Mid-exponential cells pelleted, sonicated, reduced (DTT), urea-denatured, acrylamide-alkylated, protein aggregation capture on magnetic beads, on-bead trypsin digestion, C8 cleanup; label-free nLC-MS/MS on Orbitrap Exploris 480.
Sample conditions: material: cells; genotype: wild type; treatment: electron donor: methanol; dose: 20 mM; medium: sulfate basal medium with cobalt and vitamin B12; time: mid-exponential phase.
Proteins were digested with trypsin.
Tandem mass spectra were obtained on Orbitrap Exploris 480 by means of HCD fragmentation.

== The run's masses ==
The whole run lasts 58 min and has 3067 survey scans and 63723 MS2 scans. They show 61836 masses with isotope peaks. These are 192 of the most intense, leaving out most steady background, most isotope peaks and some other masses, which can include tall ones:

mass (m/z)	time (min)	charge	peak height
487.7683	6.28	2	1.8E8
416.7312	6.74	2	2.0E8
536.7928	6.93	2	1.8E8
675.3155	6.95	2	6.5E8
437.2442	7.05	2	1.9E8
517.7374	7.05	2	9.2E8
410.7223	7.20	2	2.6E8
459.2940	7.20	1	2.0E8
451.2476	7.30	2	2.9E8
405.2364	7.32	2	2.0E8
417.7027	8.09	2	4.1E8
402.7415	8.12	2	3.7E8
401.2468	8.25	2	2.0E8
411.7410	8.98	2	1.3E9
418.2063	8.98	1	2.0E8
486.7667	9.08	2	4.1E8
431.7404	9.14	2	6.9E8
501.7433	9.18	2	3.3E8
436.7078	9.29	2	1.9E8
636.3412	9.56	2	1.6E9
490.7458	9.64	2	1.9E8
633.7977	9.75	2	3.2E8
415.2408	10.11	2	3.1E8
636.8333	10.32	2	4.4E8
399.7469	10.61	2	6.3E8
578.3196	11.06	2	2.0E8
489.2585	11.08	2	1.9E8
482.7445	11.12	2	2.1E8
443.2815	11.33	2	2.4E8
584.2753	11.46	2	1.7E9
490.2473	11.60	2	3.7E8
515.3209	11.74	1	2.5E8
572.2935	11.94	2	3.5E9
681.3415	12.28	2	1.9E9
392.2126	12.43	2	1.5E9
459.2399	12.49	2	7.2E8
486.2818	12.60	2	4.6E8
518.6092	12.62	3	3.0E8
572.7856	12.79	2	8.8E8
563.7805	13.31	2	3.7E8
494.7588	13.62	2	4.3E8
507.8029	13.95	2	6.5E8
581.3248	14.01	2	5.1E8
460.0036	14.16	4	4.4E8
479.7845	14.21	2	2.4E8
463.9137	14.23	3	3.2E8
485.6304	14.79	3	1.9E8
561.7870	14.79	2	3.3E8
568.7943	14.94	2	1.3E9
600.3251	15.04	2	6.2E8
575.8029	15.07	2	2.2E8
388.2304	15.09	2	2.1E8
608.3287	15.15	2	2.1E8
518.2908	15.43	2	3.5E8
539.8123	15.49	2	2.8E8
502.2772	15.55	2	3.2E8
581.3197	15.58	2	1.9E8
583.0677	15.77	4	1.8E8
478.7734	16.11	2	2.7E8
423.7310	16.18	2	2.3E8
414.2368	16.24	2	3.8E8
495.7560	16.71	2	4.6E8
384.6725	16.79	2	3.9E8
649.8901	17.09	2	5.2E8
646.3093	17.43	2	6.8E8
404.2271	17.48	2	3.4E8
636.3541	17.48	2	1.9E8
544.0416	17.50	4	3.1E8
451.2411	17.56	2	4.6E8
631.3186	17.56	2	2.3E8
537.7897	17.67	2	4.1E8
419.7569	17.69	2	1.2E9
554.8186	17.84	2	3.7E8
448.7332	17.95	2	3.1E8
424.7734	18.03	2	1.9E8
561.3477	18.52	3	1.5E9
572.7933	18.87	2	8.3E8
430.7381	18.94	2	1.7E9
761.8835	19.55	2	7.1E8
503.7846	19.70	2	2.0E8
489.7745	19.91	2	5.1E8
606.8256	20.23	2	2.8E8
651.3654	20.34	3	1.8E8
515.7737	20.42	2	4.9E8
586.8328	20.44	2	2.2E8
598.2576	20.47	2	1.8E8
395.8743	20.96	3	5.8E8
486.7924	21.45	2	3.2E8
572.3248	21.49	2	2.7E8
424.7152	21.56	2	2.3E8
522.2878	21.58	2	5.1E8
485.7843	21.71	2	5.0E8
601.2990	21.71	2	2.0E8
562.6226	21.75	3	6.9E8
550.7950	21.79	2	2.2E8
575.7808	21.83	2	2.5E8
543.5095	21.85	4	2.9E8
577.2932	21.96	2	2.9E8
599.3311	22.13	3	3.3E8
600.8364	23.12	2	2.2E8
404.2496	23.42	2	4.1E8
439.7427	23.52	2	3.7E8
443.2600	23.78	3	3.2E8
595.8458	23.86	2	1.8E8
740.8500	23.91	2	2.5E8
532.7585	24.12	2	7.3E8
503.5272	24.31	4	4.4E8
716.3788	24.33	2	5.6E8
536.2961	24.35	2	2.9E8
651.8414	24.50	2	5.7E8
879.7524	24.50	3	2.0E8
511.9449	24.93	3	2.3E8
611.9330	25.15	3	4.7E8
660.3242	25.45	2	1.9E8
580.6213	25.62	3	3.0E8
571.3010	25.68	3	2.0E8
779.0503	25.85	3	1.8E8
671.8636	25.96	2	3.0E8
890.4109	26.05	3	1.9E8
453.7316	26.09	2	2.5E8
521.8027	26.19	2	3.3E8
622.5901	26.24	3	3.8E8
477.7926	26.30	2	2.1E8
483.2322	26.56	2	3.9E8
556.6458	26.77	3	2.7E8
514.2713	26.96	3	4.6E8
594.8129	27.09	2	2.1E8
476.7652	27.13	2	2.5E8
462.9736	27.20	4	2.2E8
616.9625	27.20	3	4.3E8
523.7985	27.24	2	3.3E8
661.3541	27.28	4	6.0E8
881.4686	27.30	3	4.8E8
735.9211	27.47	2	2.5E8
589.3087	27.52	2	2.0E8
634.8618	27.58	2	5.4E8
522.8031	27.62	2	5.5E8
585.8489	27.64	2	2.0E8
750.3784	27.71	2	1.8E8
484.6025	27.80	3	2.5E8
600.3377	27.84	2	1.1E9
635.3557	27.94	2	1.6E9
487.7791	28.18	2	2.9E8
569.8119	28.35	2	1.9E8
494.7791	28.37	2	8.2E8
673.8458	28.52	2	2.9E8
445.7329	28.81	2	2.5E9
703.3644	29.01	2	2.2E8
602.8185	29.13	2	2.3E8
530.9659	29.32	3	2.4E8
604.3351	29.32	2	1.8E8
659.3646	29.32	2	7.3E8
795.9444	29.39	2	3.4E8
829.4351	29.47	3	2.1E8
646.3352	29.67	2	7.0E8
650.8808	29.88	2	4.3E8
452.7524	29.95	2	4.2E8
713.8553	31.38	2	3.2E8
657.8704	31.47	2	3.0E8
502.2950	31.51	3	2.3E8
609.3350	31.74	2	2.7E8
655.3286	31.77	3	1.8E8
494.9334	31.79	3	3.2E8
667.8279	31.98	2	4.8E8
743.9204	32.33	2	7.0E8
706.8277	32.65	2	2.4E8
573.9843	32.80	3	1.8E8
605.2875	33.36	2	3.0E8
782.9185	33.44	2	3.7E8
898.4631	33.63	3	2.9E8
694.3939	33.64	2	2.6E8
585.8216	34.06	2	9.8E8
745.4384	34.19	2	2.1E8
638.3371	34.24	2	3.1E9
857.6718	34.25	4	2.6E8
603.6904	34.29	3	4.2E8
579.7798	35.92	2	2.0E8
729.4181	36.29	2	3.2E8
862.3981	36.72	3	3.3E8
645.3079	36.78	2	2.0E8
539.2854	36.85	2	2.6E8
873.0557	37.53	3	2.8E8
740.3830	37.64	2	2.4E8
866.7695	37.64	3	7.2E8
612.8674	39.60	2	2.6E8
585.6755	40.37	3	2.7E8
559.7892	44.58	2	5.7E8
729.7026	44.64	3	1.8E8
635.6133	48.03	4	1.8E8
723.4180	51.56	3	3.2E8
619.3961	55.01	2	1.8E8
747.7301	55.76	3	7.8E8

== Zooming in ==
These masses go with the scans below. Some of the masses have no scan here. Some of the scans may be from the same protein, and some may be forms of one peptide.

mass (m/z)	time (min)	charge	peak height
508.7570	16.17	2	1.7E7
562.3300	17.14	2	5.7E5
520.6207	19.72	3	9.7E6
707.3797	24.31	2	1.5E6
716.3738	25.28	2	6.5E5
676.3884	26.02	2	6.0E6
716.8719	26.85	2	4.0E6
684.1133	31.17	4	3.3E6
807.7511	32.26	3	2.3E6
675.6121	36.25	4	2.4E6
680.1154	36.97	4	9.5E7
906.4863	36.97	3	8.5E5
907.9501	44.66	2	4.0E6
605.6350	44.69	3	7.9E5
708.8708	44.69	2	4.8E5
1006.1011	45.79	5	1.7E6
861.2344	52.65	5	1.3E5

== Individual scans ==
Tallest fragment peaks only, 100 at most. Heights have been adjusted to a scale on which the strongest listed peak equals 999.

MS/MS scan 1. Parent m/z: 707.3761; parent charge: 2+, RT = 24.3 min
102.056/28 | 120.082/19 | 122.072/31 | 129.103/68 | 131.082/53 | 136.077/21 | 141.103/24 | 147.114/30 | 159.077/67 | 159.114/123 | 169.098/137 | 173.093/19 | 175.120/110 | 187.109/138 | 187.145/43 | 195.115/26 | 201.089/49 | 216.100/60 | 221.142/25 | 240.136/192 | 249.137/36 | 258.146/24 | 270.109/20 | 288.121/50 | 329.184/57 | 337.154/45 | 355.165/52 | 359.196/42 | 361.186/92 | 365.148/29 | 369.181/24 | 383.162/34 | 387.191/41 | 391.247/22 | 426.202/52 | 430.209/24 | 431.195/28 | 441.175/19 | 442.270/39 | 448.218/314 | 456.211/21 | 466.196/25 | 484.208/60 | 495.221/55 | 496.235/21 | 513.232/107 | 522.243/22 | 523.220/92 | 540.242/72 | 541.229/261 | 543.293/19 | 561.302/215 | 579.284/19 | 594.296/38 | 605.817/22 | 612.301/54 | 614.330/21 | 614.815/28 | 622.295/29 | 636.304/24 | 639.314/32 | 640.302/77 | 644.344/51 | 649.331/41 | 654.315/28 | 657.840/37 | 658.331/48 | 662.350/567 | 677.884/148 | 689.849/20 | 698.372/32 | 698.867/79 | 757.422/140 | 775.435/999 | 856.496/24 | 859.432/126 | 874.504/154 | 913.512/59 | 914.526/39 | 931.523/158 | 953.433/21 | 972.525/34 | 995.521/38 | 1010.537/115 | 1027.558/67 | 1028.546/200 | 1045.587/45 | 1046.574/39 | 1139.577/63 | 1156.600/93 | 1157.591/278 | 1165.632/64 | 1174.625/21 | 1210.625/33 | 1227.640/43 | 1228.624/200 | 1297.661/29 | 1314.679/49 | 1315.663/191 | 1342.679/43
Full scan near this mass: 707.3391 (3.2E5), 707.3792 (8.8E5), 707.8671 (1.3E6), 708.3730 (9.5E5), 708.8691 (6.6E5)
Fragment matches:
| m/z | ion |
|---|---|
| 102.06 | imm E |
| 131.08 | internal SA-CO |
| 159.08 | internal SA |
| 159.11 | a2 |
| 169.10 | b2-H2O |
| 175.12 | y1 |
| 187.11 | b2 |
| 240.14 | b3-H2O |
| 258.15 | b3 |
| 270.11 | internal SAE[Dehydrated] |
| 359.20 | internal TISG |
| 361.19 | y3 |
| 369.18 | b4 |
| 387.19 | internal ISGE |
| 430.21 | y4-H2O |
| 431.20 | y4-NH3 |
| 448.22 | y4 |
| 466.20 | b5-NH3 |
| 523.22 | b6-NH3 |
| 540.24 | b6 |
| 543.29 | y5-H2O |
| 561.30 | y5 |
| 614.33 | y12++ |
| 639.31 | b7 |
| 644.34 | y6-H2O |
| 649.33 | y13-NH3++ |
| 657.84 | y13++ |
| 662.35 | y6 |
| 698.37 | parent-H2O++ |
| 698.87 | parent-NH3++ |
| 757.42 | y7-H2O |
| 775.44 | y7 |
| 856.50 | y8-H2O |
| 874.50 | y8 |
| 913.51 | y9-H2O |
| 931.52 | y9 |
| 1027.56 | y10-H2O |
| 1028.55 | y10-NH3 |
| 1139.58 | y11-NH3 |
| 1156.60 | y11 |
| 1227.64 | y12 |
| 1314.68 | y13 |
Hits:
  VSAE[Dehydrated]NGVLTISGER (0.65)
Source protein: Hsp20/alpha crystallin family protein (C3Y92_06050, A0A4P6HJQ2, Solidesulfovibrio carbinolicus), if the peptide is right

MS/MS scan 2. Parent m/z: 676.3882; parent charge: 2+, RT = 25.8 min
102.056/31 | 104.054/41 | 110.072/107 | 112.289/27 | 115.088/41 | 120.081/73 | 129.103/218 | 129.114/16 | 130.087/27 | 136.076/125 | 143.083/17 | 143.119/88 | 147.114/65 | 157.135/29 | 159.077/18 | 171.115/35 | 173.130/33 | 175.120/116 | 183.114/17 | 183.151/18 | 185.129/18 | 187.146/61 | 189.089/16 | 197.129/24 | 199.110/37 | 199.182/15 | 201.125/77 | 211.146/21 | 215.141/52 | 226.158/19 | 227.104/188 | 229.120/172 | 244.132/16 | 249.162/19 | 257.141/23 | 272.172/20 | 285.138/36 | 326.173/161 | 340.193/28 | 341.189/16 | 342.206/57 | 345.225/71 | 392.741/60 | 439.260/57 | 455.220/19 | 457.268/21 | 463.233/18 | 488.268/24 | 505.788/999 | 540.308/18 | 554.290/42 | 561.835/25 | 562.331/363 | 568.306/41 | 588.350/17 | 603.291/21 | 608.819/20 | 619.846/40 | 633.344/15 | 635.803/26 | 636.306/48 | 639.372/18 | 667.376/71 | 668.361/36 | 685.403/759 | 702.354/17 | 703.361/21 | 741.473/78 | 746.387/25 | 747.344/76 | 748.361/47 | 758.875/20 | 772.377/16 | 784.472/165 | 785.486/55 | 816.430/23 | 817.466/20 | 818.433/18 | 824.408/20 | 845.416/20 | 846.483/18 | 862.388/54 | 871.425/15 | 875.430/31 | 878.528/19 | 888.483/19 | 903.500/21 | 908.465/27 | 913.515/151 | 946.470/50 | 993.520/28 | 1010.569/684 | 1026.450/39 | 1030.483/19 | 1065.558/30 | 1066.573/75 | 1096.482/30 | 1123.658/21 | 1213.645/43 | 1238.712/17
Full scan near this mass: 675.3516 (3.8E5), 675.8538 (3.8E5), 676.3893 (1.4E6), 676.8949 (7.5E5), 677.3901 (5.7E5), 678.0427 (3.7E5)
Fragment matches:
| m/z | ion |
|---|---|
| 102.06 | imm E |
| 129.11 | imm R |
| 143.12 | internal AV-CO |
| 171.12 | internal AV |
| 175.12 | y1 |
| 183.15 | internal LP-CO |
| 197.13 | internal VP |
| 199.11 | internal PE-CO |
| 201.13 | a2 |
| 211.15 | internal LP |
| 226.16 | internal PK |
| 227.10 | internal PE |
| 229.12 | b2 |
| 244.13 | internal KD |
| 326.17 | internal DLP |
| 342.21 | b3 |
| 345.23 | y3 |
| 392.74 | y7++ |
| 439.26 | b4 |
| 455.22 | internal DLPE |
| 505.79 | y9++ |
| 540.31 | a5 |
| 562.33 | y10++ |
| 568.31 | b5 |
| 588.35 | y5 |
| 619.85 | y11++ |
| 639.37 | a6 |
| 667.38 | b6 |
| 685.40 | y6 |
| 784.47 | y7 |
| 913.52 | y8 |
| 1010.57 | y9 |
| 1123.66 | y10 |
Hits:
  LDLPEVPKDAVR (0.99)
Source protein: Hsp20/alpha crystallin family protein (C3Y92_06050, A0A4P6HJQ2, Solidesulfovibrio carbinolicus)

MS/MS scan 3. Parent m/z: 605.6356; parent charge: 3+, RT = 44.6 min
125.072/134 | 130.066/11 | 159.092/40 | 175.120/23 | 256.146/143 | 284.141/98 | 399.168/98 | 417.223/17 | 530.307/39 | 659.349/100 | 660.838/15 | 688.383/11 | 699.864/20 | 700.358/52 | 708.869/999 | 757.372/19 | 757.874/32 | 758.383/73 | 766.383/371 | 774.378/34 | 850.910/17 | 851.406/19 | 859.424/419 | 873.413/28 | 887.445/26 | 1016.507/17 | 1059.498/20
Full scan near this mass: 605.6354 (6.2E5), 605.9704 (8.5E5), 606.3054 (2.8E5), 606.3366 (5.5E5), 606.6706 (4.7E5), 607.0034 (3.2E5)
Fragment matches:
| m/z | ion |
|---|---|
| 159.09 | imm W |
| 175.12 | y1 |
| 256.15 | a2 |
| 284.14 | b2 |
| 399.17 | b3 |
| 417.22 | y3 |
| 530.31 | y4 |
| 659.35 | y5 |
| 699.86 | y11-H2O++ |
| 700.36 | y11-NH3++ |
| 708.87 | y11++ |
| 757.37 | y12-H2O++ |
| 757.87 | y12-NH3++ |
| 758.38 | internal PFRELD |
| 766.38 | y12++ |
| 774.38 | y6 |
| 850.91 | y13-NH3++ |
| 851.41 | y13-NH3++ 13C |
| 859.42 | y13++ |
| 1016.51 | y8 |
Hits:
  PWDPFRELDELQNR (0.99)
Source protein: Hsp20/alpha crystallin family protein (C3Y92_06050, A0A4P6HJQ2, Solidesulfovibrio carbinolicus)

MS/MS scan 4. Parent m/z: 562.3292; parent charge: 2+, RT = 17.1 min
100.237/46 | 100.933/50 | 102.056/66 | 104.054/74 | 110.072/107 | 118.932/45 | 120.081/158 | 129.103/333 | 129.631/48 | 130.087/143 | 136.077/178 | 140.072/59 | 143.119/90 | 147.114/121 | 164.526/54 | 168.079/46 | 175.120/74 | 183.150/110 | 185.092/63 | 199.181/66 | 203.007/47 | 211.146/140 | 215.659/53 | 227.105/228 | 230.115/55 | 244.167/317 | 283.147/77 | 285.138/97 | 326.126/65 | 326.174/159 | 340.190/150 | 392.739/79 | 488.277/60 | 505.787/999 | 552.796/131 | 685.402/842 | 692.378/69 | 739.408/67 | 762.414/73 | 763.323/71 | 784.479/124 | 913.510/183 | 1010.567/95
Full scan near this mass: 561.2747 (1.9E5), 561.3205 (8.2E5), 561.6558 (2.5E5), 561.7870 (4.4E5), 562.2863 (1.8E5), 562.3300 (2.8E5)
Against scan 2, this peptide measures about 228.12 Da lighter. Recurring here: scan 2's y1, y6, y7, y7++, y8, y9 and y9++. Moved by the same mass: scan 2's b4 to 211.15 (b2 here), b5 to 340.19 (b3 here).
Fragment matches:
| m/z | ion |
|---|---|
| 102.06 | imm E |
| 175.12 | y1 |
| 183.15 | a2 |
| 211.15 | b2 |
| 227.11 | internal PE |
| 326.17 | internal PEV |
| 340.19 | b3 |
| 392.74 | y7++ |
| 505.79 | y9++ |
| 685.40 | y6 |
| 762.41 | b7-NH3 |
| 784.48 | y7 |
| 913.51 | y8 |
| 1010.57 | y9 |
Hits:
  LPEVPKDAVR (0.99)
Source protein: Hsp20/alpha crystallin family protein (C3Y92_06050, A0A4P6HJQ2, Solidesulfovibrio carbinolicus)

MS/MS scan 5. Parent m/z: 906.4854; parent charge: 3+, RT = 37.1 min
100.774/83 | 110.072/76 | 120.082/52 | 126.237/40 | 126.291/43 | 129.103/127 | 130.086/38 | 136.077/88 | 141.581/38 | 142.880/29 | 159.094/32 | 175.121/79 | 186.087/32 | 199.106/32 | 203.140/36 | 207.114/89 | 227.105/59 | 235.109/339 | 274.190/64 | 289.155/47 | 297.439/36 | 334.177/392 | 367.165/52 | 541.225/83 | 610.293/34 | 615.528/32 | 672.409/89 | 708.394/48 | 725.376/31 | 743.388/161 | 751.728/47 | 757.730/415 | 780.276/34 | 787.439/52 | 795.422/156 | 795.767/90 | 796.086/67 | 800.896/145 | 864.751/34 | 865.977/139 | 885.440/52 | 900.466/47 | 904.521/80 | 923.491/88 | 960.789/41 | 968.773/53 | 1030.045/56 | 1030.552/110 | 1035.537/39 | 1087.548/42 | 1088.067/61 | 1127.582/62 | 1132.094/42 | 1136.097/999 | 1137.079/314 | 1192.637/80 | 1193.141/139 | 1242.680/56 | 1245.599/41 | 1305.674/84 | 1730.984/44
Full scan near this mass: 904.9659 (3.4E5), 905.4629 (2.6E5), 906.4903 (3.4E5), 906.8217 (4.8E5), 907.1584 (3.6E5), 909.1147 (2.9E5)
Fragment matches:
| m/z | ion |
|---|---|
| 120.08 | imm F |
| 175.12 | y1 |
| 207.11 | a2 |
| 235.11 | b2 |
| 274.19 | y2 |
| 334.18 | b3 |
| 541.23 | internal PDNVD |
| 672.41 | y6 |
| 787.44 | y7 |
| 795.42 | y22+++ |
| 865.98 | y16++ |
| 900.47 | parent-H2O+++ |
| 923.49 | y17++ |
| 1030.05 | y19++ |
| 1030.55 | y19++ 13C |
| 1087.55 | y20++ |
| 1127.58 | y21-NH3++ |
| 1136.10 | y21++ |
| 1192.64 | y22++ |
| 1193.14 | y22++ 13C |
| 1305.67 | y12 |
| 1730.98 | y16 |
Hits:
  SFVLPDNVDPTKVTASMKDGVLEVR (0.99)
Source protein: Hsp20/alpha crystallin family protein (C3Y92_06050, A0A4P6HJQ2, Solidesulfovibrio carbinolicus)

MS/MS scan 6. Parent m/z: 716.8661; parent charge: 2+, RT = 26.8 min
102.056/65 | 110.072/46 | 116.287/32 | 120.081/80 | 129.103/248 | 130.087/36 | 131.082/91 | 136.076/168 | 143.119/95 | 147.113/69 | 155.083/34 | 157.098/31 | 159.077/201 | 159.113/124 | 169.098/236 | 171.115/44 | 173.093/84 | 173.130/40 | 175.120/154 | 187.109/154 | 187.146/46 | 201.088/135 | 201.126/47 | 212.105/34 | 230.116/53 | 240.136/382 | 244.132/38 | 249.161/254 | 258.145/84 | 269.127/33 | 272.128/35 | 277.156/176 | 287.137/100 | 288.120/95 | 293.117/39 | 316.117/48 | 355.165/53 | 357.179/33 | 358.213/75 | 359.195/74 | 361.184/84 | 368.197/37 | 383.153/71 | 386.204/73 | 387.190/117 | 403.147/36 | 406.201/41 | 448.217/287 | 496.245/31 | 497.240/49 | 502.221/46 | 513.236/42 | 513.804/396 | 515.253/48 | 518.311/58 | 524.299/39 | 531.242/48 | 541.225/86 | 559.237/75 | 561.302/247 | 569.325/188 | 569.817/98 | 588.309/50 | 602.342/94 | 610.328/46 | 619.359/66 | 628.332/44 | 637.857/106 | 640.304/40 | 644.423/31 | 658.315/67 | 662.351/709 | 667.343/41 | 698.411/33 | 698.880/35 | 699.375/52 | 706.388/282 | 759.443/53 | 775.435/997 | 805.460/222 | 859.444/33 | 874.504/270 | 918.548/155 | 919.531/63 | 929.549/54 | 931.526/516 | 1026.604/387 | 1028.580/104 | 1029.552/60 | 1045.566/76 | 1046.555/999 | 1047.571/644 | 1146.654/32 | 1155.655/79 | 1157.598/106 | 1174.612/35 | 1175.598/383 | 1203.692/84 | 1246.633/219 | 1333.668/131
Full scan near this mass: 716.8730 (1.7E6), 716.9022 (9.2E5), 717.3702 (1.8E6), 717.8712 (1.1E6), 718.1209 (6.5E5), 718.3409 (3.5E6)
Fragment matches:
| m/z | ion |
|---|---|
| 102.06 | imm E |
| 129.10 | internal GV-CO |
| 131.08 | internal SA-CO |
| 157.10 | internal GV |
| 159.08 | internal SA |
| 159.11 | a2 |
| 169.10 | b2-H2O |
| 173.09 | internal AE-CO |
| 173.13 | internal IS-CO |
| 175.12 | y1 |
| 187.11 | b2 |
| 201.09 | internal AE |
| 201.13 | internal IS |
| 240.14 | b3-H2O |
| 258.15 | b3 |
| 272.13 | internal N[Deamidated]GV |
| 287.14 | y2-NH3 |
| 288.12 | internal SAE |
| 316.12 | internal AEN[Deamidated] |
| 359.20 | a4 |
| 361.18 | y3 |
| 387.19 | b4 |
| 403.15 | internal SAEN[Deamidated] |
| 448.22 | y4 |
| 502.22 | b5 |
| 531.24 | a6 |
| 541.23 | b6-H2O |
| 559.24 | b6 |
| 561.30 | y5 |
| 662.35 | y6 |
| 667.34 | y13++ |
| 775.44 | y7 |
| 874.50 | y8 |
| 931.53 | y9 |
| 1046.56 | y10 |
| 1175.60 | y11 |
| 1246.63 | y12 |
| 1333.67 | y13 |
Hits:
  VSAEN[Deamidated]GVLTISGER (0.90)
Source protein: Hsp20/alpha crystallin family protein (C3Y92_06050, A0A4P6HJQ2, Solidesulfovibrio carbinolicus)

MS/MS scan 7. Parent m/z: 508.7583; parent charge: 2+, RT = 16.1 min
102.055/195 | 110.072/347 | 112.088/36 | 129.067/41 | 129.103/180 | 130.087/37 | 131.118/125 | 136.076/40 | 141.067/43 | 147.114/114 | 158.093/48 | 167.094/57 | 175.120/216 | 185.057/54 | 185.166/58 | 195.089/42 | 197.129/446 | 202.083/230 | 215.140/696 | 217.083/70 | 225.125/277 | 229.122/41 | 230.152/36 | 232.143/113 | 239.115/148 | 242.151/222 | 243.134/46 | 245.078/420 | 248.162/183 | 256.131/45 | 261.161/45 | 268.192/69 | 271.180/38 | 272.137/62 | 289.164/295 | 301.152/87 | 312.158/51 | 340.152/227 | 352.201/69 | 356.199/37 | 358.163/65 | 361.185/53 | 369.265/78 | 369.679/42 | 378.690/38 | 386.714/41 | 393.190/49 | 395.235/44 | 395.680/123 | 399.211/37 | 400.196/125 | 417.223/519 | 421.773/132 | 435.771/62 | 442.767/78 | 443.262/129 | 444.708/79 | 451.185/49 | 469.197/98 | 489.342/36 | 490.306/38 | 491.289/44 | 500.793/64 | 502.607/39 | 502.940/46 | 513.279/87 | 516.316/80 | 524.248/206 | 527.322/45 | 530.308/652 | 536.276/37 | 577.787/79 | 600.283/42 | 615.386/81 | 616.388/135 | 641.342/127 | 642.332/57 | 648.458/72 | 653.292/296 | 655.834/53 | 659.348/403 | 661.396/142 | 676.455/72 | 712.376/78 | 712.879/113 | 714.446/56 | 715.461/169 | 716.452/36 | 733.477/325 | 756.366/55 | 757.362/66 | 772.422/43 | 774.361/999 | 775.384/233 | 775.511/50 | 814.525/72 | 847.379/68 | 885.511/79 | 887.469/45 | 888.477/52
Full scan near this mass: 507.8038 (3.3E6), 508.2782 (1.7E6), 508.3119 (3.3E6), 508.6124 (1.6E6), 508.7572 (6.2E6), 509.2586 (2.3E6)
Compared with scan 3, the neutral mass is about 798.38 Da lighter. Shared peaks include scan 3's y1, y3, y4 and y5.
Fragment matches:
| m/z | ion |
|---|---|
| 102.06 | a1 |
| 112.09 | imm R-NH3 |
| 158.09 | y1-NH3 |
| 175.12 | y1 |
| 215.14 | a2 |
| 217.08 | internal DE-CO |
| 225.13 | b2-H2O |
| 242.15 | internal LQ |
| 243.13 | b2 |
| 245.08 | internal DE |
| 272.14 | y2-NH3 |
| 289.16 | y2 |
| 340.15 | b3-H2O |
| 358.16 | b3 |
| 378.69 | y6-H2O++ |
| 399.21 | y3-H2O |
| 400.20 | y3-NH3 |
| 417.22 | y3 |
| 469.20 | b4-H2O |
| 513.28 | y4-NH3 |
| 530.31 | y4 |
| 600.28 | b5 |
| 641.34 | y5-H2O |
| 642.33 | y5-NH3 |
| 659.35 | y5 |
| 756.37 | y6-H2O |
| 757.36 | y6-NH3 |
| 887.47 | y7 |
Hits:
  ELDELQNR (0.99)
Source protein: Hsp20/alpha crystallin family protein (C3Y92_06050, A0A4P6HJQ2, Solidesulfovibrio carbinolicus)

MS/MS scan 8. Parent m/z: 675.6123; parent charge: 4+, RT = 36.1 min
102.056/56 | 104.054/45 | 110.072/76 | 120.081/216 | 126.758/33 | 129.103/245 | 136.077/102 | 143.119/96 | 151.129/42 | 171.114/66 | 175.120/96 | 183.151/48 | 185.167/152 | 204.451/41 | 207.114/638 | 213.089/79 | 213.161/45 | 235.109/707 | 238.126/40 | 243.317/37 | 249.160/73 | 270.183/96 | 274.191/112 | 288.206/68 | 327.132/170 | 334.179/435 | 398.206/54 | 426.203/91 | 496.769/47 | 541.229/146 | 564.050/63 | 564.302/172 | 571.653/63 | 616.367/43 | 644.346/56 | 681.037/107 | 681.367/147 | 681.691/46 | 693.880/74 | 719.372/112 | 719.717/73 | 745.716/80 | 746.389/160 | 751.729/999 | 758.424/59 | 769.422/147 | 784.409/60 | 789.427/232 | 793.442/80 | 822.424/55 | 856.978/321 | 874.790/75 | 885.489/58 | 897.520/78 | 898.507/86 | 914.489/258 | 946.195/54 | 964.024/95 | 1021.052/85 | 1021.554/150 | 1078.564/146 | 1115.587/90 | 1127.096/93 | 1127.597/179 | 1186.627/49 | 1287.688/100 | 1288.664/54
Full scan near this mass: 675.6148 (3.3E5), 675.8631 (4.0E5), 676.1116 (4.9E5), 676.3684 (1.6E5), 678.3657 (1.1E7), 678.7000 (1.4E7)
Compared with scan 5, the neutral mass is about 18.01 Da lighter. The peaks in common include that scan's b2, b3, y1 and y2. Shifted by that mass, divided by the ion's charge: that scan's y7 to 769.42, y12 to 1287.69, y16++ to 856.98, y17++ to 914.49, y19++ to 1021.05.
Fragment matches:
| m/z | ion |
|---|---|
| 102.06 | imm E |
| 104.05 | imm M |
| 120.08 | imm F |
| 175.12 | y1 |
| 185.17 | internal VL-CO |
| 207.11 | a2 |
| 213.09 | internal PD |
| 213.16 | internal VL |
| 235.11 | b2 |
| 270.18 | internal GVL |
| 274.19 | y2 |
| 327.13 | internal PDN |
| 334.18 | b3 |
| 426.20 | internal PDNV |
| 541.23 | internal PDNVD |
| 571.65 | y16+++ |
| 644.35 | y12++ |
| 681.04 | y19+++ |
| 681.37 | y19+++ 13C |
| 693.88 | y13++ |
| 719.37 | y20+++ |
| 751.73 | y21+++ |
| 769.42 | y7 |
| 784.41 | b15-NH3++ |
| 789.43 | y22+++ |
| 856.98 | y16++ |
| 897.52 | y8 |
| 914.49 | y17++ |
| 964.02 | y18++ |
| 1021.05 | y19++ |
| 1021.55 | y19++ 13C |
| 1078.56 | y20++ |
| 1115.59 | y10 |
| 1127.10 | y21++ |
| 1127.60 | y21++ 13C |
| 1186.63 | y11 |
| 1287.69 | y12 |
Hits:
  SFVLPDNVDPTKVTASMKD[Dehydrated]GVLEVR (0.60)
  SFVLPDNVDPTKVTASMKDGVLE[Dehydrated]VR (0.20)
The fragments leave the site open.
Source protein: Hsp20/alpha crystallin family protein (C3Y92_06050, A0A4P6HJQ2, Solidesulfovibrio carbinolicus)

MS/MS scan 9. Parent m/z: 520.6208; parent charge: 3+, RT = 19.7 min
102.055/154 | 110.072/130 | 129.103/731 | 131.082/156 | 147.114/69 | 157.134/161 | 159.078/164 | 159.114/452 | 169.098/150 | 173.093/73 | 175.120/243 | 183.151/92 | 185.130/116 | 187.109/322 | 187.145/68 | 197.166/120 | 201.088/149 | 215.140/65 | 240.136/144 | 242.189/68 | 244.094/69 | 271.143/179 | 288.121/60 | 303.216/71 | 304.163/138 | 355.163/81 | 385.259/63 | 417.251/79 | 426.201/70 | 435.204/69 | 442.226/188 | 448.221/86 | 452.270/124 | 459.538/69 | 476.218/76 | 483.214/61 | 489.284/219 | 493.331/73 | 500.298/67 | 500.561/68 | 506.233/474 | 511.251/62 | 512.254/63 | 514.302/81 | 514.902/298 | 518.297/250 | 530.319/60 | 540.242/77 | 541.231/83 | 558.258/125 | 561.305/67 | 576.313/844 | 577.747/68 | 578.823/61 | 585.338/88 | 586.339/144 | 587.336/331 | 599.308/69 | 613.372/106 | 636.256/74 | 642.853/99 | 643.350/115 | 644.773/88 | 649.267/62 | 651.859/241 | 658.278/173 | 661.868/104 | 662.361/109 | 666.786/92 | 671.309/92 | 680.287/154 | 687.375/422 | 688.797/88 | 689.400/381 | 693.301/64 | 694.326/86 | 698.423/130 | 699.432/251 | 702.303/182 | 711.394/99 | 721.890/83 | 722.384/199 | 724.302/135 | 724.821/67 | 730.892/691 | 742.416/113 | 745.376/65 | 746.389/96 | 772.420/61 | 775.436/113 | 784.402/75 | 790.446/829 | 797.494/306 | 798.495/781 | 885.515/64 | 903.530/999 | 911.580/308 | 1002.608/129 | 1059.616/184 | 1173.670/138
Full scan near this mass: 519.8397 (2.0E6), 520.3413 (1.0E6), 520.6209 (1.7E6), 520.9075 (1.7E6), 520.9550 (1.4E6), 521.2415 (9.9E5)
Against scan 6, the neutral mass is about 127.12 Da heavier. Recurring here: scan 6's b2. Moved by the same mass, divided by the ion's charge: that scan's y10 to 1173.67 (y11 here), y13++ to 730.89 (y14++ here).
Fragment matches:
| m/z | ion |
|---|---|
| 102.06 | imm E |
| 129.10 | y1-H2O |
| 131.08 | internal SA-CO |
| 147.11 | y1 |
| 159.08 | internal SA |
| 159.11 | a2 |
| 169.10 | b2-H2O |
| 173.09 | internal AE-CO |
| 187.11 | b2 |
| 187.15 | internal LT-CO |
| 201.09 | internal AE |
| 215.14 | internal LT |
| 240.14 | b3-H2O |
| 244.09 | internal EN |
| 271.14 | internal NGV |
| 288.12 | internal SAE |
| 303.22 | y2 |
| 452.27 | y8++ |
| 489.28 | y4 |
| 530.32 | y10++ |
| 540.24 | b6-H2O |
| 541.23 | b6-NH3 |
| 558.26 | b6 |
| 576.31 | y5 |
| 578.82 | y11-NH3++ |
| 587.34 | y11++ |
| 642.85 | y12-H2O++ |
| 643.35 | y12-NH3++ |
| 651.86 | y12++ |
| 687.38 | y13++ |
| 689.40 | y6 |
| 721.89 | y14-H2O++ |
| 722.38 | y14-NH3++ |
| 730.89 | y14++ |
| 790.45 | y7 |
| 885.52 | y8-H2O |
| 903.53 | y8 |
| 1002.61 | y9 |
| 1059.62 | y10 |
| 1173.67 | y11 |
Hits:
  VSAENGVLTISGERK (0.99)
Source protein: Hsp20/alpha crystallin family protein (C3Y92_06050, A0A4P6HJQ2, Solidesulfovibrio carbinolicus)
Further peaks fit a co-eluting peptide: KIVLAEPIR/2 at m/z 519.84, with y1 175.12, b2 242.19, y3 385.26, y4 514.30, y5 585.34, y6 698.42, y7 797.49

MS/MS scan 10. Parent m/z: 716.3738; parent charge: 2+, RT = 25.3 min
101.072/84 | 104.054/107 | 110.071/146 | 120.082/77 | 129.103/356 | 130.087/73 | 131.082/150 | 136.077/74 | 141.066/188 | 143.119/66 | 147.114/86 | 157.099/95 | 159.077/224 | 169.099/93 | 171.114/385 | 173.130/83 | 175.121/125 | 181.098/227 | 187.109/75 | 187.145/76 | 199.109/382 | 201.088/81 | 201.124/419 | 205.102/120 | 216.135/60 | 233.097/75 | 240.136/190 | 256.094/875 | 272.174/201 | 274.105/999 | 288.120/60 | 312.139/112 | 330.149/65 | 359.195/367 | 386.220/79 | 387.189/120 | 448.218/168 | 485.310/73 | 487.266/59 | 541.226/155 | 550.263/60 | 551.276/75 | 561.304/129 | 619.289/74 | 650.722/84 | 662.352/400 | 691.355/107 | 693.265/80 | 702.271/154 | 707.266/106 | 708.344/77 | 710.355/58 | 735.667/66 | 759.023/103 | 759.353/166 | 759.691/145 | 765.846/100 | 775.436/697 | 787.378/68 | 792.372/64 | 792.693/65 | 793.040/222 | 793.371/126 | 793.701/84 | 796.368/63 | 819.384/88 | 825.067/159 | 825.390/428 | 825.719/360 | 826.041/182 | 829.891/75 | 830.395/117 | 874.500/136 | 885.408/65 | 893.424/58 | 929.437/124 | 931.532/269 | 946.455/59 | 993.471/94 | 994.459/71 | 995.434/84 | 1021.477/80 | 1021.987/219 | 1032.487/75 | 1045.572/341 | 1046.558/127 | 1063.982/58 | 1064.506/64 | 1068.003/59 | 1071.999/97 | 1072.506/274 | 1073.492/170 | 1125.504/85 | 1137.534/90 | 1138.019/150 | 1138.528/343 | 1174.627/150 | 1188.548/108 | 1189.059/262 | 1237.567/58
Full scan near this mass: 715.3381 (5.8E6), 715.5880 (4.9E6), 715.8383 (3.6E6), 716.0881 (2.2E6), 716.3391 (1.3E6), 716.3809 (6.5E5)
Relative to scan 6, this peptide measures about 0.98 Da lighter. Recurring here: scan 6's b4, y1, y4, y5, y6, y7, y8 and y9. Shifted by that mass: that scan's y10 to 1045.57, y11 to 1174.63.
Fragment matches:
| m/z | ion |
|---|---|
| 169.10 | b2-H2O |
| 175.12 | y1 |
| 187.11 | b2 |
| 240.14 | b3-H2O |
| 359.20 | a4 |
| 387.19 | b4 |
| 448.22 | y4 |
| 541.23 | b6-NH3 |
| 561.30 | y5 |
| 662.35 | y6 |
| 775.44 | y7 |
| 874.50 | y8 |
| 931.53 | y9 |
| 1045.57 | y10 |
| 1174.63 | y11 |
Hits:
  VSAENGVLTISGER (0.90)
Source protein: Hsp20/alpha crystallin family protein (C3Y92_06050, A0A4P6HJQ2, Solidesulfovibrio carbinolicus)

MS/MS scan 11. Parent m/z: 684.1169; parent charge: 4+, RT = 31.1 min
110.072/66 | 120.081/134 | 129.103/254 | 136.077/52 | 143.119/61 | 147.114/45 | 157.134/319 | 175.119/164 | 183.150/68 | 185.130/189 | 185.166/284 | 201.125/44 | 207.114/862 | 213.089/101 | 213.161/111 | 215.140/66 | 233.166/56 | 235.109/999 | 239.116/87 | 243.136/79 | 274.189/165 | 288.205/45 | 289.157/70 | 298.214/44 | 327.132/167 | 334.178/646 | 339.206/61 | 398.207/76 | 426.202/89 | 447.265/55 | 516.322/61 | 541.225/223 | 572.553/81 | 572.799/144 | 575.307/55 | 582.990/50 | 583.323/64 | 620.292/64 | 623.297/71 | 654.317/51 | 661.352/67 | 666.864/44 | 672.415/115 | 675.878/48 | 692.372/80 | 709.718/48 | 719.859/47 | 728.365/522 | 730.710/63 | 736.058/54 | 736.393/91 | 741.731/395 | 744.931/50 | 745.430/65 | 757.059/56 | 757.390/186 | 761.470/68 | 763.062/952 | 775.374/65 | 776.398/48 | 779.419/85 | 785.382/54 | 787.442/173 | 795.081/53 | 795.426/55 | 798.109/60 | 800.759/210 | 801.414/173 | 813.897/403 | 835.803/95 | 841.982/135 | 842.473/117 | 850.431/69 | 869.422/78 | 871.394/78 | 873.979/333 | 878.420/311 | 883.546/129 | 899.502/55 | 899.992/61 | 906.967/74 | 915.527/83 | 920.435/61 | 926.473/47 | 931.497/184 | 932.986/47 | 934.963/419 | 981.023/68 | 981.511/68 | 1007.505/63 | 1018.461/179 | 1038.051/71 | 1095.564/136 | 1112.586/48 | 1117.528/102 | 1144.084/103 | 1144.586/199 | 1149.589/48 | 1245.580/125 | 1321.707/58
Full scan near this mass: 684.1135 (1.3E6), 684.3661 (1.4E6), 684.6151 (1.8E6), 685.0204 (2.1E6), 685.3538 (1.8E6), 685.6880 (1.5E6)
Relative to scan 5, this peptide measures about 16.00 Da heavier. Recurring here: that scan's b2, b3, y1, y2, y6 and y7. Shifted by that mass, divided by the ion's charge: scan 5's y12 to 1321.71, y16++ to 873.98, y17++ to 931.50, y19++ to 1038.05, y20++ to 1095.56.
Fragment matches:
| m/z | ion |
|---|---|
| 120.08 | imm F |
| 175.12 | y1 |
| 185.17 | internal VL-CO |
| 201.13 | internal VT |
| 207.11 | a2 |
| 213.09 | internal PD |
| 213.16 | internal VL |
| 215.14 | internal LE-CO |
| 235.11 | b2 |
| 243.14 | internal LE |
| 274.19 | y2 |
| 327.13 | internal PDN |
| 334.18 | b3 |
| 426.20 | internal PDNV |
| 447.27 | b4 |
| 516.32 | y4 |
| 541.23 | internal PDNVD |
| 575.31 | y10++ |
| 582.99 | y16+++ |
| 583.32 | y16+++ 13C |
| 661.35 | y12++ |
| 672.42 | y6 |
| 692.37 | y19+++ |
| 730.71 | y20+++ |
| 757.39 | b14++ |
| 763.06 | y21+++ |
| 787.44 | y7 |
| 800.76 | y22+++ |
| 841.98 | y16-CH4SO++ |
| 873.98 | y16++ |
| 915.53 | y8 |
| 931.50 | y17++ |
| 981.02 | y18++ |
| 1038.05 | y19++ |
| 1095.56 | y20++ |
| 1144.08 | y21++ |
| 1144.59 | y21++ 13C |
| 1149.59 | y10 |
| 1321.71 | y12 |
Hits:
  SFVLPDNVDPTKVTASM[Oxidation]KDGVLEVR (0.99)
Source protein: Hsp20/alpha crystallin family protein (C3Y92_06050, A0A4P6HJQ2, Solidesulfovibrio carbinolicus)
Further peaks fit a co-eluting peptide: AILEGNPIQVFNHGQMER/3 at m/z 685.02, with b2 185.13, b3 298.21, y7 871.39, y8 1018.46, y9 1117.53, y10 1245.58

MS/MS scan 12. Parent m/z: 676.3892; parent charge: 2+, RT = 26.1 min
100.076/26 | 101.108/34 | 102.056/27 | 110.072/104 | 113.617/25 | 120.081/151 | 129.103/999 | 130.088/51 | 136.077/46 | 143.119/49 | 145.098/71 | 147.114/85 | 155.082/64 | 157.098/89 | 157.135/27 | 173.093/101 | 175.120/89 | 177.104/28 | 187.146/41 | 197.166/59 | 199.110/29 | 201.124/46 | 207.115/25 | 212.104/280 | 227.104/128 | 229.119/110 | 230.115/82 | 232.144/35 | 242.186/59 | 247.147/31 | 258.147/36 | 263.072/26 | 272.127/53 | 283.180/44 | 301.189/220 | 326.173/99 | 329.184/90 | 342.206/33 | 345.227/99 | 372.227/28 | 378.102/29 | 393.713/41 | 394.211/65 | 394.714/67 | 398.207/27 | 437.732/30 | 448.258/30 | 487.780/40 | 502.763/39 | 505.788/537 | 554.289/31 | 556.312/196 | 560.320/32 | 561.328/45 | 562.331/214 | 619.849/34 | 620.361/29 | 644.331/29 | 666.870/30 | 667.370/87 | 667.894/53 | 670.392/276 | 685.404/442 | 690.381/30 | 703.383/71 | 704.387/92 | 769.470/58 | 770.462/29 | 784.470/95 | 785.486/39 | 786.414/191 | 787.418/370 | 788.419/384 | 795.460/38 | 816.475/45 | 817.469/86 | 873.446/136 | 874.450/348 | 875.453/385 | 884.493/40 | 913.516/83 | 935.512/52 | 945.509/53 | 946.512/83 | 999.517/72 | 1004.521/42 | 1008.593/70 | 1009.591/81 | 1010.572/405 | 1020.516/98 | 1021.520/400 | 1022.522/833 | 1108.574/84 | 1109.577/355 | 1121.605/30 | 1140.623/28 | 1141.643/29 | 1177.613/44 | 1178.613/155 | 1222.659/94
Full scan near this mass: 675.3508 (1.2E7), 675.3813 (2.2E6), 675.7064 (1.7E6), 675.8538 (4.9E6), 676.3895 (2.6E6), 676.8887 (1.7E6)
The same precursor as scan 2 and at about the same time. The peaks in common include scan 2's y3, y6, y7, y8, y9, y9++, y10++ and y11++.
Fragment matches:
| m/z | ion |
|---|---|
| 101.11 | imm K |
| 102.06 | imm E |
| 175.12 | y1 |
| 201.12 | a2 |
| 229.12 | b2 |
| 342.21 | b3 |
| 345.23 | y3 |
| 448.26 | y8-H2O++ |
| 505.79 | y9++ |
| 562.33 | y10++ |
| 619.85 | y11++ |
| 667.37 | b6 |
| 685.40 | y6 |
| 784.47 | y7 |
| 913.52 | y8 |
| 1010.57 | y9 |
Hits:
  LDLPEVPKDAVR (0.99)
Source protein: Hsp20/alpha crystallin family protein (C3Y92_06050, A0A4P6HJQ2, Solidesulfovibrio carbinolicus)
Further peaks fit a co-eluting peptide: ATGVFSPENTLGR/2 at m/z 674.85, with b2 173.09, b3 230.12, y2 232.14, b4 329.18, y5 560.32, y7 786.41, y8 873.45, y9 1020.52

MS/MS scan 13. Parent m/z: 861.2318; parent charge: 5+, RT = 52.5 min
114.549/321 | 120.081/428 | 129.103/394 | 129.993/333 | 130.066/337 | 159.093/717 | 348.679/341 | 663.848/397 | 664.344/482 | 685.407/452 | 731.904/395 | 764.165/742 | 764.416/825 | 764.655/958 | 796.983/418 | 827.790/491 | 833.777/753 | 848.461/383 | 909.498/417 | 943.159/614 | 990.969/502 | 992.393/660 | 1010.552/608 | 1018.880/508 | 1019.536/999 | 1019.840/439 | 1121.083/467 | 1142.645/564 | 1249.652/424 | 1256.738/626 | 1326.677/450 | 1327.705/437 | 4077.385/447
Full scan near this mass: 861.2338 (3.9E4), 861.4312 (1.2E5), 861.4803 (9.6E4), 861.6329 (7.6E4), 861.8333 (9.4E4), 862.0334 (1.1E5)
Fragment matches:
| m/z | ion |
|---|---|
| 120.08 | imm F |
| 159.09 | imm W |
| 685.41 | y6 |
| 731.90 | y13-NH3++ |
| 796.98 | y14++ |
| 909.50 | y24+++ |
| 992.39 | b10 |
| 1010.55 | y9 |
| 1249.65 | y22++ |
Hits:
  TGNEAMTTADWAPMVDISEDENAFLLKLDLPEVPKDAVR (0.60)
Source protein: Hsp20/alpha crystallin family protein (C3Y92_06050, A0A4P6HJQ2, Solidesulfovibrio carbinolicus), if the peptide is right

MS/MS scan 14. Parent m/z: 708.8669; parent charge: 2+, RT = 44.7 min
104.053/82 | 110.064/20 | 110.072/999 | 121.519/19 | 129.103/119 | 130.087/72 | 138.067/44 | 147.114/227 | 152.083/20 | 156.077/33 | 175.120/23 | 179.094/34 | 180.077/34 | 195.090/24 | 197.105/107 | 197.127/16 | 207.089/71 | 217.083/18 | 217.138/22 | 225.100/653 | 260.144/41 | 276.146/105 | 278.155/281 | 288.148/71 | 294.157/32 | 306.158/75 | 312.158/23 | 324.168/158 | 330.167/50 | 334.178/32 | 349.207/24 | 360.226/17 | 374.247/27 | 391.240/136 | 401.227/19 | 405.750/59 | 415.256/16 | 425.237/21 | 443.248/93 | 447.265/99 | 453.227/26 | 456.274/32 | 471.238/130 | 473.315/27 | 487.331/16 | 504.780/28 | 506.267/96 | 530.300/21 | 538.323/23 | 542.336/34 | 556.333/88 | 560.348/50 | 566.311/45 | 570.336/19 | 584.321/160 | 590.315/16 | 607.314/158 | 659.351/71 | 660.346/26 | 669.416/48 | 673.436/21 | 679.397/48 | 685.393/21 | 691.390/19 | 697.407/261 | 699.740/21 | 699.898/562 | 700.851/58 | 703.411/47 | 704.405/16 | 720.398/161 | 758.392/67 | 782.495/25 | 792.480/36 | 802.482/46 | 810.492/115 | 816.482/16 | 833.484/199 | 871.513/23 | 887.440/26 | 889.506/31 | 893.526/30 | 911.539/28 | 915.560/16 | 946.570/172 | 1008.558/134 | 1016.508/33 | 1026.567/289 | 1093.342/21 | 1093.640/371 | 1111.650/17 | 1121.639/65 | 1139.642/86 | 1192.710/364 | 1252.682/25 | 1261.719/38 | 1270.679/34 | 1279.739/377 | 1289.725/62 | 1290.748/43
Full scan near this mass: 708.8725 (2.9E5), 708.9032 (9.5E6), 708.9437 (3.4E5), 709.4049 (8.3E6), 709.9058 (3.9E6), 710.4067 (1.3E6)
Fragment matches: no ion series assigned
Hits: unassigned

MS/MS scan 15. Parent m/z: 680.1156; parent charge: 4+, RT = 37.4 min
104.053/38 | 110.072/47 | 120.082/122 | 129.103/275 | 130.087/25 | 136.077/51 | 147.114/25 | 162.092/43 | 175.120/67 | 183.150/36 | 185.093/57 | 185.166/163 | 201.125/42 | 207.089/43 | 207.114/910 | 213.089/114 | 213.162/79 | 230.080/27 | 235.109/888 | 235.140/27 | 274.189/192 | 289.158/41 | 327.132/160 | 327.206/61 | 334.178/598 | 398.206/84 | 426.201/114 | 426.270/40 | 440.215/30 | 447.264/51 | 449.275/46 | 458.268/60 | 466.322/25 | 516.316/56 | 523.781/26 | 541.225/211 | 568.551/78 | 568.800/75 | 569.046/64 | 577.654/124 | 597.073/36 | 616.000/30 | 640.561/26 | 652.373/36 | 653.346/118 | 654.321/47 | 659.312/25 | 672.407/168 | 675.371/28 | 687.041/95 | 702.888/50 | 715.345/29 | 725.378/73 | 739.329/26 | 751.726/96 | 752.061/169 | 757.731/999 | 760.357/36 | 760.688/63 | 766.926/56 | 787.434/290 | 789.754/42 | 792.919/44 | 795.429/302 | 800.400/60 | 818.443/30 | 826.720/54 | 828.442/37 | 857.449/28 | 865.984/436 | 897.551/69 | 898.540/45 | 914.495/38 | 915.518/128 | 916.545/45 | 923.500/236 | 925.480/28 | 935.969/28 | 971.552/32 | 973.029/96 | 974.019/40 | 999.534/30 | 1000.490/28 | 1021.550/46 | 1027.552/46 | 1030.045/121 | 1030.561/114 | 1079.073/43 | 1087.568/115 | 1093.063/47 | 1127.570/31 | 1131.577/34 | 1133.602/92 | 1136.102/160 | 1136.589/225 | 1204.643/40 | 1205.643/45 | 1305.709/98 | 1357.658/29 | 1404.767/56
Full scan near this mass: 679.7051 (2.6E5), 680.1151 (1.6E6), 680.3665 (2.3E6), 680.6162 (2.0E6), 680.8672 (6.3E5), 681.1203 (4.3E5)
The same neutral mass as scan 5, in a different charge state and at about the same time. Recurring here: scan 5's y6, y7, y16++, y17++, y19++, y20++, y21++ and y22+++.
Fragment matches:
| m/z | ion |
|---|---|
| 104.05 | imm M |
| 120.08 | imm F |
| 175.12 | y1 |
| 185.09 | internal PD-CO |
| 185.17 | internal VL-CO |
| 201.13 | internal VT |
| 207.11 | a2 |
| 213.09 | internal PD |
| 213.16 | internal VL |
| 230.08 | internal DN |
| 235.11 | b2 |
| 274.19 | y2 |
| 327.13 | internal PDN |
| 327.21 | internal PTK |
| 334.18 | b3 |
| 426.20 | internal PDNV |
| 426.27 | internal PTKV |
| 440.22 | internal LPDN |
| 447.26 | b4 |
| 458.27 | y8++ |
| 516.32 | y4 |
| 523.78 | y9++ |
| 541.23 | internal PDNVD |
| 577.65 | y16+++ |
| 616.00 | y17+++ |
| 653.35 | y12++ |
| 672.41 | y6 |
| 687.04 | y19+++ |
| 702.89 | y13++ |
| 725.38 | y20+++ |
| 757.73 | y21+++ |
| 766.93 | y14++ |
| 787.43 | y7 |
| 792.92 | b15++ |
| 795.43 | y22+++ |
| 828.44 | y23+++ |
| 865.98 | y16++ |
| 914.50 | y17-H2O++ |
| 915.52 | y8 |
| 923.50 | y17++ |
| 973.03 | y18++ |
| 1021.55 | y19-NH3++ |
| 1030.05 | y19++ |
| 1087.57 | y20++ |
| 1093.06 | b21-NH3++ |
| 1127.57 | y21-NH3++ |
| 1133.60 | y10 |
| 1136.10 | y21++ |
| 1204.64 | y11 |
| 1205.64 | y11 13C |
| 1305.71 | y12 |
| 1404.77 | y13 |
Hits:
  SFVLPDNVDPTKVTASMKDGVLEVR (0.99)
Source protein: Hsp20/alpha crystallin family protein (C3Y92_06050, A0A4P6HJQ2, Solidesulfovibrio carbinolicus)

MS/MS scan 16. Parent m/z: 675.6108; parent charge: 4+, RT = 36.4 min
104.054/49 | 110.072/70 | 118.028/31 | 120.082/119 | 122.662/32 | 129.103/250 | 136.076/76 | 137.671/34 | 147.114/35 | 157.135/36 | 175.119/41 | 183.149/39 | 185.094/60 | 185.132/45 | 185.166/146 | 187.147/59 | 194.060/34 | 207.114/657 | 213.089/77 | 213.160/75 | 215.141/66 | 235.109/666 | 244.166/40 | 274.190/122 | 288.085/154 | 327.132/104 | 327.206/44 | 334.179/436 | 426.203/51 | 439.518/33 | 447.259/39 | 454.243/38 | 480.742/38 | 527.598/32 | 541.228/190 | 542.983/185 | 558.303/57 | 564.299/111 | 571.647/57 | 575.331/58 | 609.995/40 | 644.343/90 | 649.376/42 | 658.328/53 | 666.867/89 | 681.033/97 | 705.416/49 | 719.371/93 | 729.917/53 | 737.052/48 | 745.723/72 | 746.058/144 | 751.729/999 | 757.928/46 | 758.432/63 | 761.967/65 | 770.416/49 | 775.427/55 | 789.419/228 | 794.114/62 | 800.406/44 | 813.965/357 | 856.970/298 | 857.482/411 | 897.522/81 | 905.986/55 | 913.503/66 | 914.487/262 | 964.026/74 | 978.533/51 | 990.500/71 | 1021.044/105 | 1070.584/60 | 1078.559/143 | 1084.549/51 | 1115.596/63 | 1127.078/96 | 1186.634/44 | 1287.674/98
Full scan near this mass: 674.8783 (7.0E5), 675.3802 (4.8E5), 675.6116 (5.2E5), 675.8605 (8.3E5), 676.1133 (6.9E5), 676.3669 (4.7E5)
Relative to scan 15, the neutral mass is about 18.02 Da lighter. Shared peaks include scan 15's b2, b3, b4, y1 and y2. Moved by the same mass, divided by the ion's charge: that scan's y10 to 1115.60, y11 to 1186.63, y12 to 1287.67, y12++ to 644.34, y14++ to 757.93.
Fragment matches:
| m/z | ion |
|---|---|
| 104.05 | imm M |
| 120.08 | imm F |
| 175.12 | y1 |
| 185.09 | internal PD-CO |
| 185.17 | internal VL-CO |
| 207.11 | a2 |
| 213.09 | internal PD |
| 213.16 | internal VL |
| 235.11 | b2 |
| 274.19 | y2 |
| 327.13 | internal PDN |
| 327.21 | internal PTK |
| 334.18 | b3 |
| 426.20 | internal PDNV |
| 447.26 | b4 |
| 541.23 | internal PDNVD |
| 558.30 | y10++ |
| 571.65 | y16+++ |
| 610.00 | y17+++ |
| 644.34 | y12++ |
| 681.03 | y19+++ |
| 719.37 | y20+++ |
| 751.73 | y21+++ |
| 757.93 | y14++ |
| 758.43 | y14++ 13C |
| 789.42 | y22+++ |
| 856.97 | y16++ |
| 897.52 | y8 |
| 905.99 | y17-NH3++ |
| 914.49 | y17++ |
| 964.03 | y18++ |
| 1021.04 | y19++ |
| 1078.56 | y20++ |
| 1084.55 | b10 |
| 1115.60 | y10 |
| 1127.08 | y21++ |
| 1186.63 | y11 |
| 1287.67 | y12 |
Hits:
  SFVLPDNVDPTKVTASMKD[Dehydrated]GVLEVR (0.55)
  SFVLPDNVDPTKVTASMKDGVLE[Dehydrated]VR (0.20)
  SFVLPDNVDPTKVTAS[Dehydrated]MKDGVLEVR (0.10)
The fragments leave the site open.
Source protein: Hsp20/alpha crystallin family protein (C3Y92_06050, A0A4P6HJQ2, Solidesulfovibrio carbinolicus)

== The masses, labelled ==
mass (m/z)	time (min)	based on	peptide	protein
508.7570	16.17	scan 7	ELDELQNR	Hsp20/alpha crystallin family protein (A0A4P6HJQ2)
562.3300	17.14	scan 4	LPEVPKDAVR	Hsp20/alpha crystallin family protein (A0A4P6HJQ2)
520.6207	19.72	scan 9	VSAENGVLTISGERK	Hsp20/alpha crystallin family protein (A0A4P6HJQ2)
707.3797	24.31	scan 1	VSAE[Dehydrated]NGVLTISGER (uncertain)	Hsp20/alpha crystallin family protein (A0A4P6HJQ2), if the peptide is right
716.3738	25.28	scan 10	VSAENGVLTISGER	Hsp20/alpha crystallin family protein (A0A4P6HJQ2)
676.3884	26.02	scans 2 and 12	LDLPEVPKDAVR	Hsp20/alpha crystallin family protein (A0A4P6HJQ2)
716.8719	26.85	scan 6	VSAEN[Deamidated]GVLTISGER	Hsp20/alpha crystallin family protein (A0A4P6HJQ2)
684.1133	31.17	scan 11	SFVLPDNVDPTKVTASM[Oxidation]KDGVLEVR	Hsp20/alpha crystallin family protein (A0A4P6HJQ2)
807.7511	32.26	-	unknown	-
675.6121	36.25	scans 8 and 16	SFVLPDNVDPTKVTASMKD[Dehydrated]GVLEVR (site uncertain)	Hsp20/alpha crystallin family protein (A0A4P6HJQ2)
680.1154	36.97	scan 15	SFVLPDNVDPTKVTASMKDGVLEVR	Hsp20/alpha crystallin family protein (A0A4P6HJQ2)
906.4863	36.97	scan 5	SFVLPDNVDPTKVTASMKDGVLEVR	Hsp20/alpha crystallin family protein (A0A4P6HJQ2)
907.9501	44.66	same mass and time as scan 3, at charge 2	PWDPFRELDELQNR	Hsp20/alpha crystallin family protein (A0A4P6HJQ2)
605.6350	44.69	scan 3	PWDPFRELDELQNR	Hsp20/alpha crystallin family protein (A0A4P6HJQ2)
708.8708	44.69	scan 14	unknown	-
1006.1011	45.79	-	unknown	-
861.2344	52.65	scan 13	TGNEAMTTADWAPMVDISEDENAFLLKLDLPEVPKDAVR (uncertain)	Hsp20/alpha crystallin family protein (A0A4P6HJQ2), if the peptide is right

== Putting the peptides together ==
- Scans 2, 3, 4, 5, 6, 7, 8, 9, 10, 11, 12, 15 and 16: 7 peptides of Hsp20/alpha crystallin family protein (C3Y92_06050, A0A4P6HJQ2, Solidesulfovibrio carbinolicus). These scans cover residues 6-19, 62-88 and 111-135 of its 152 residues. Scans 1 and 13 may belong here too.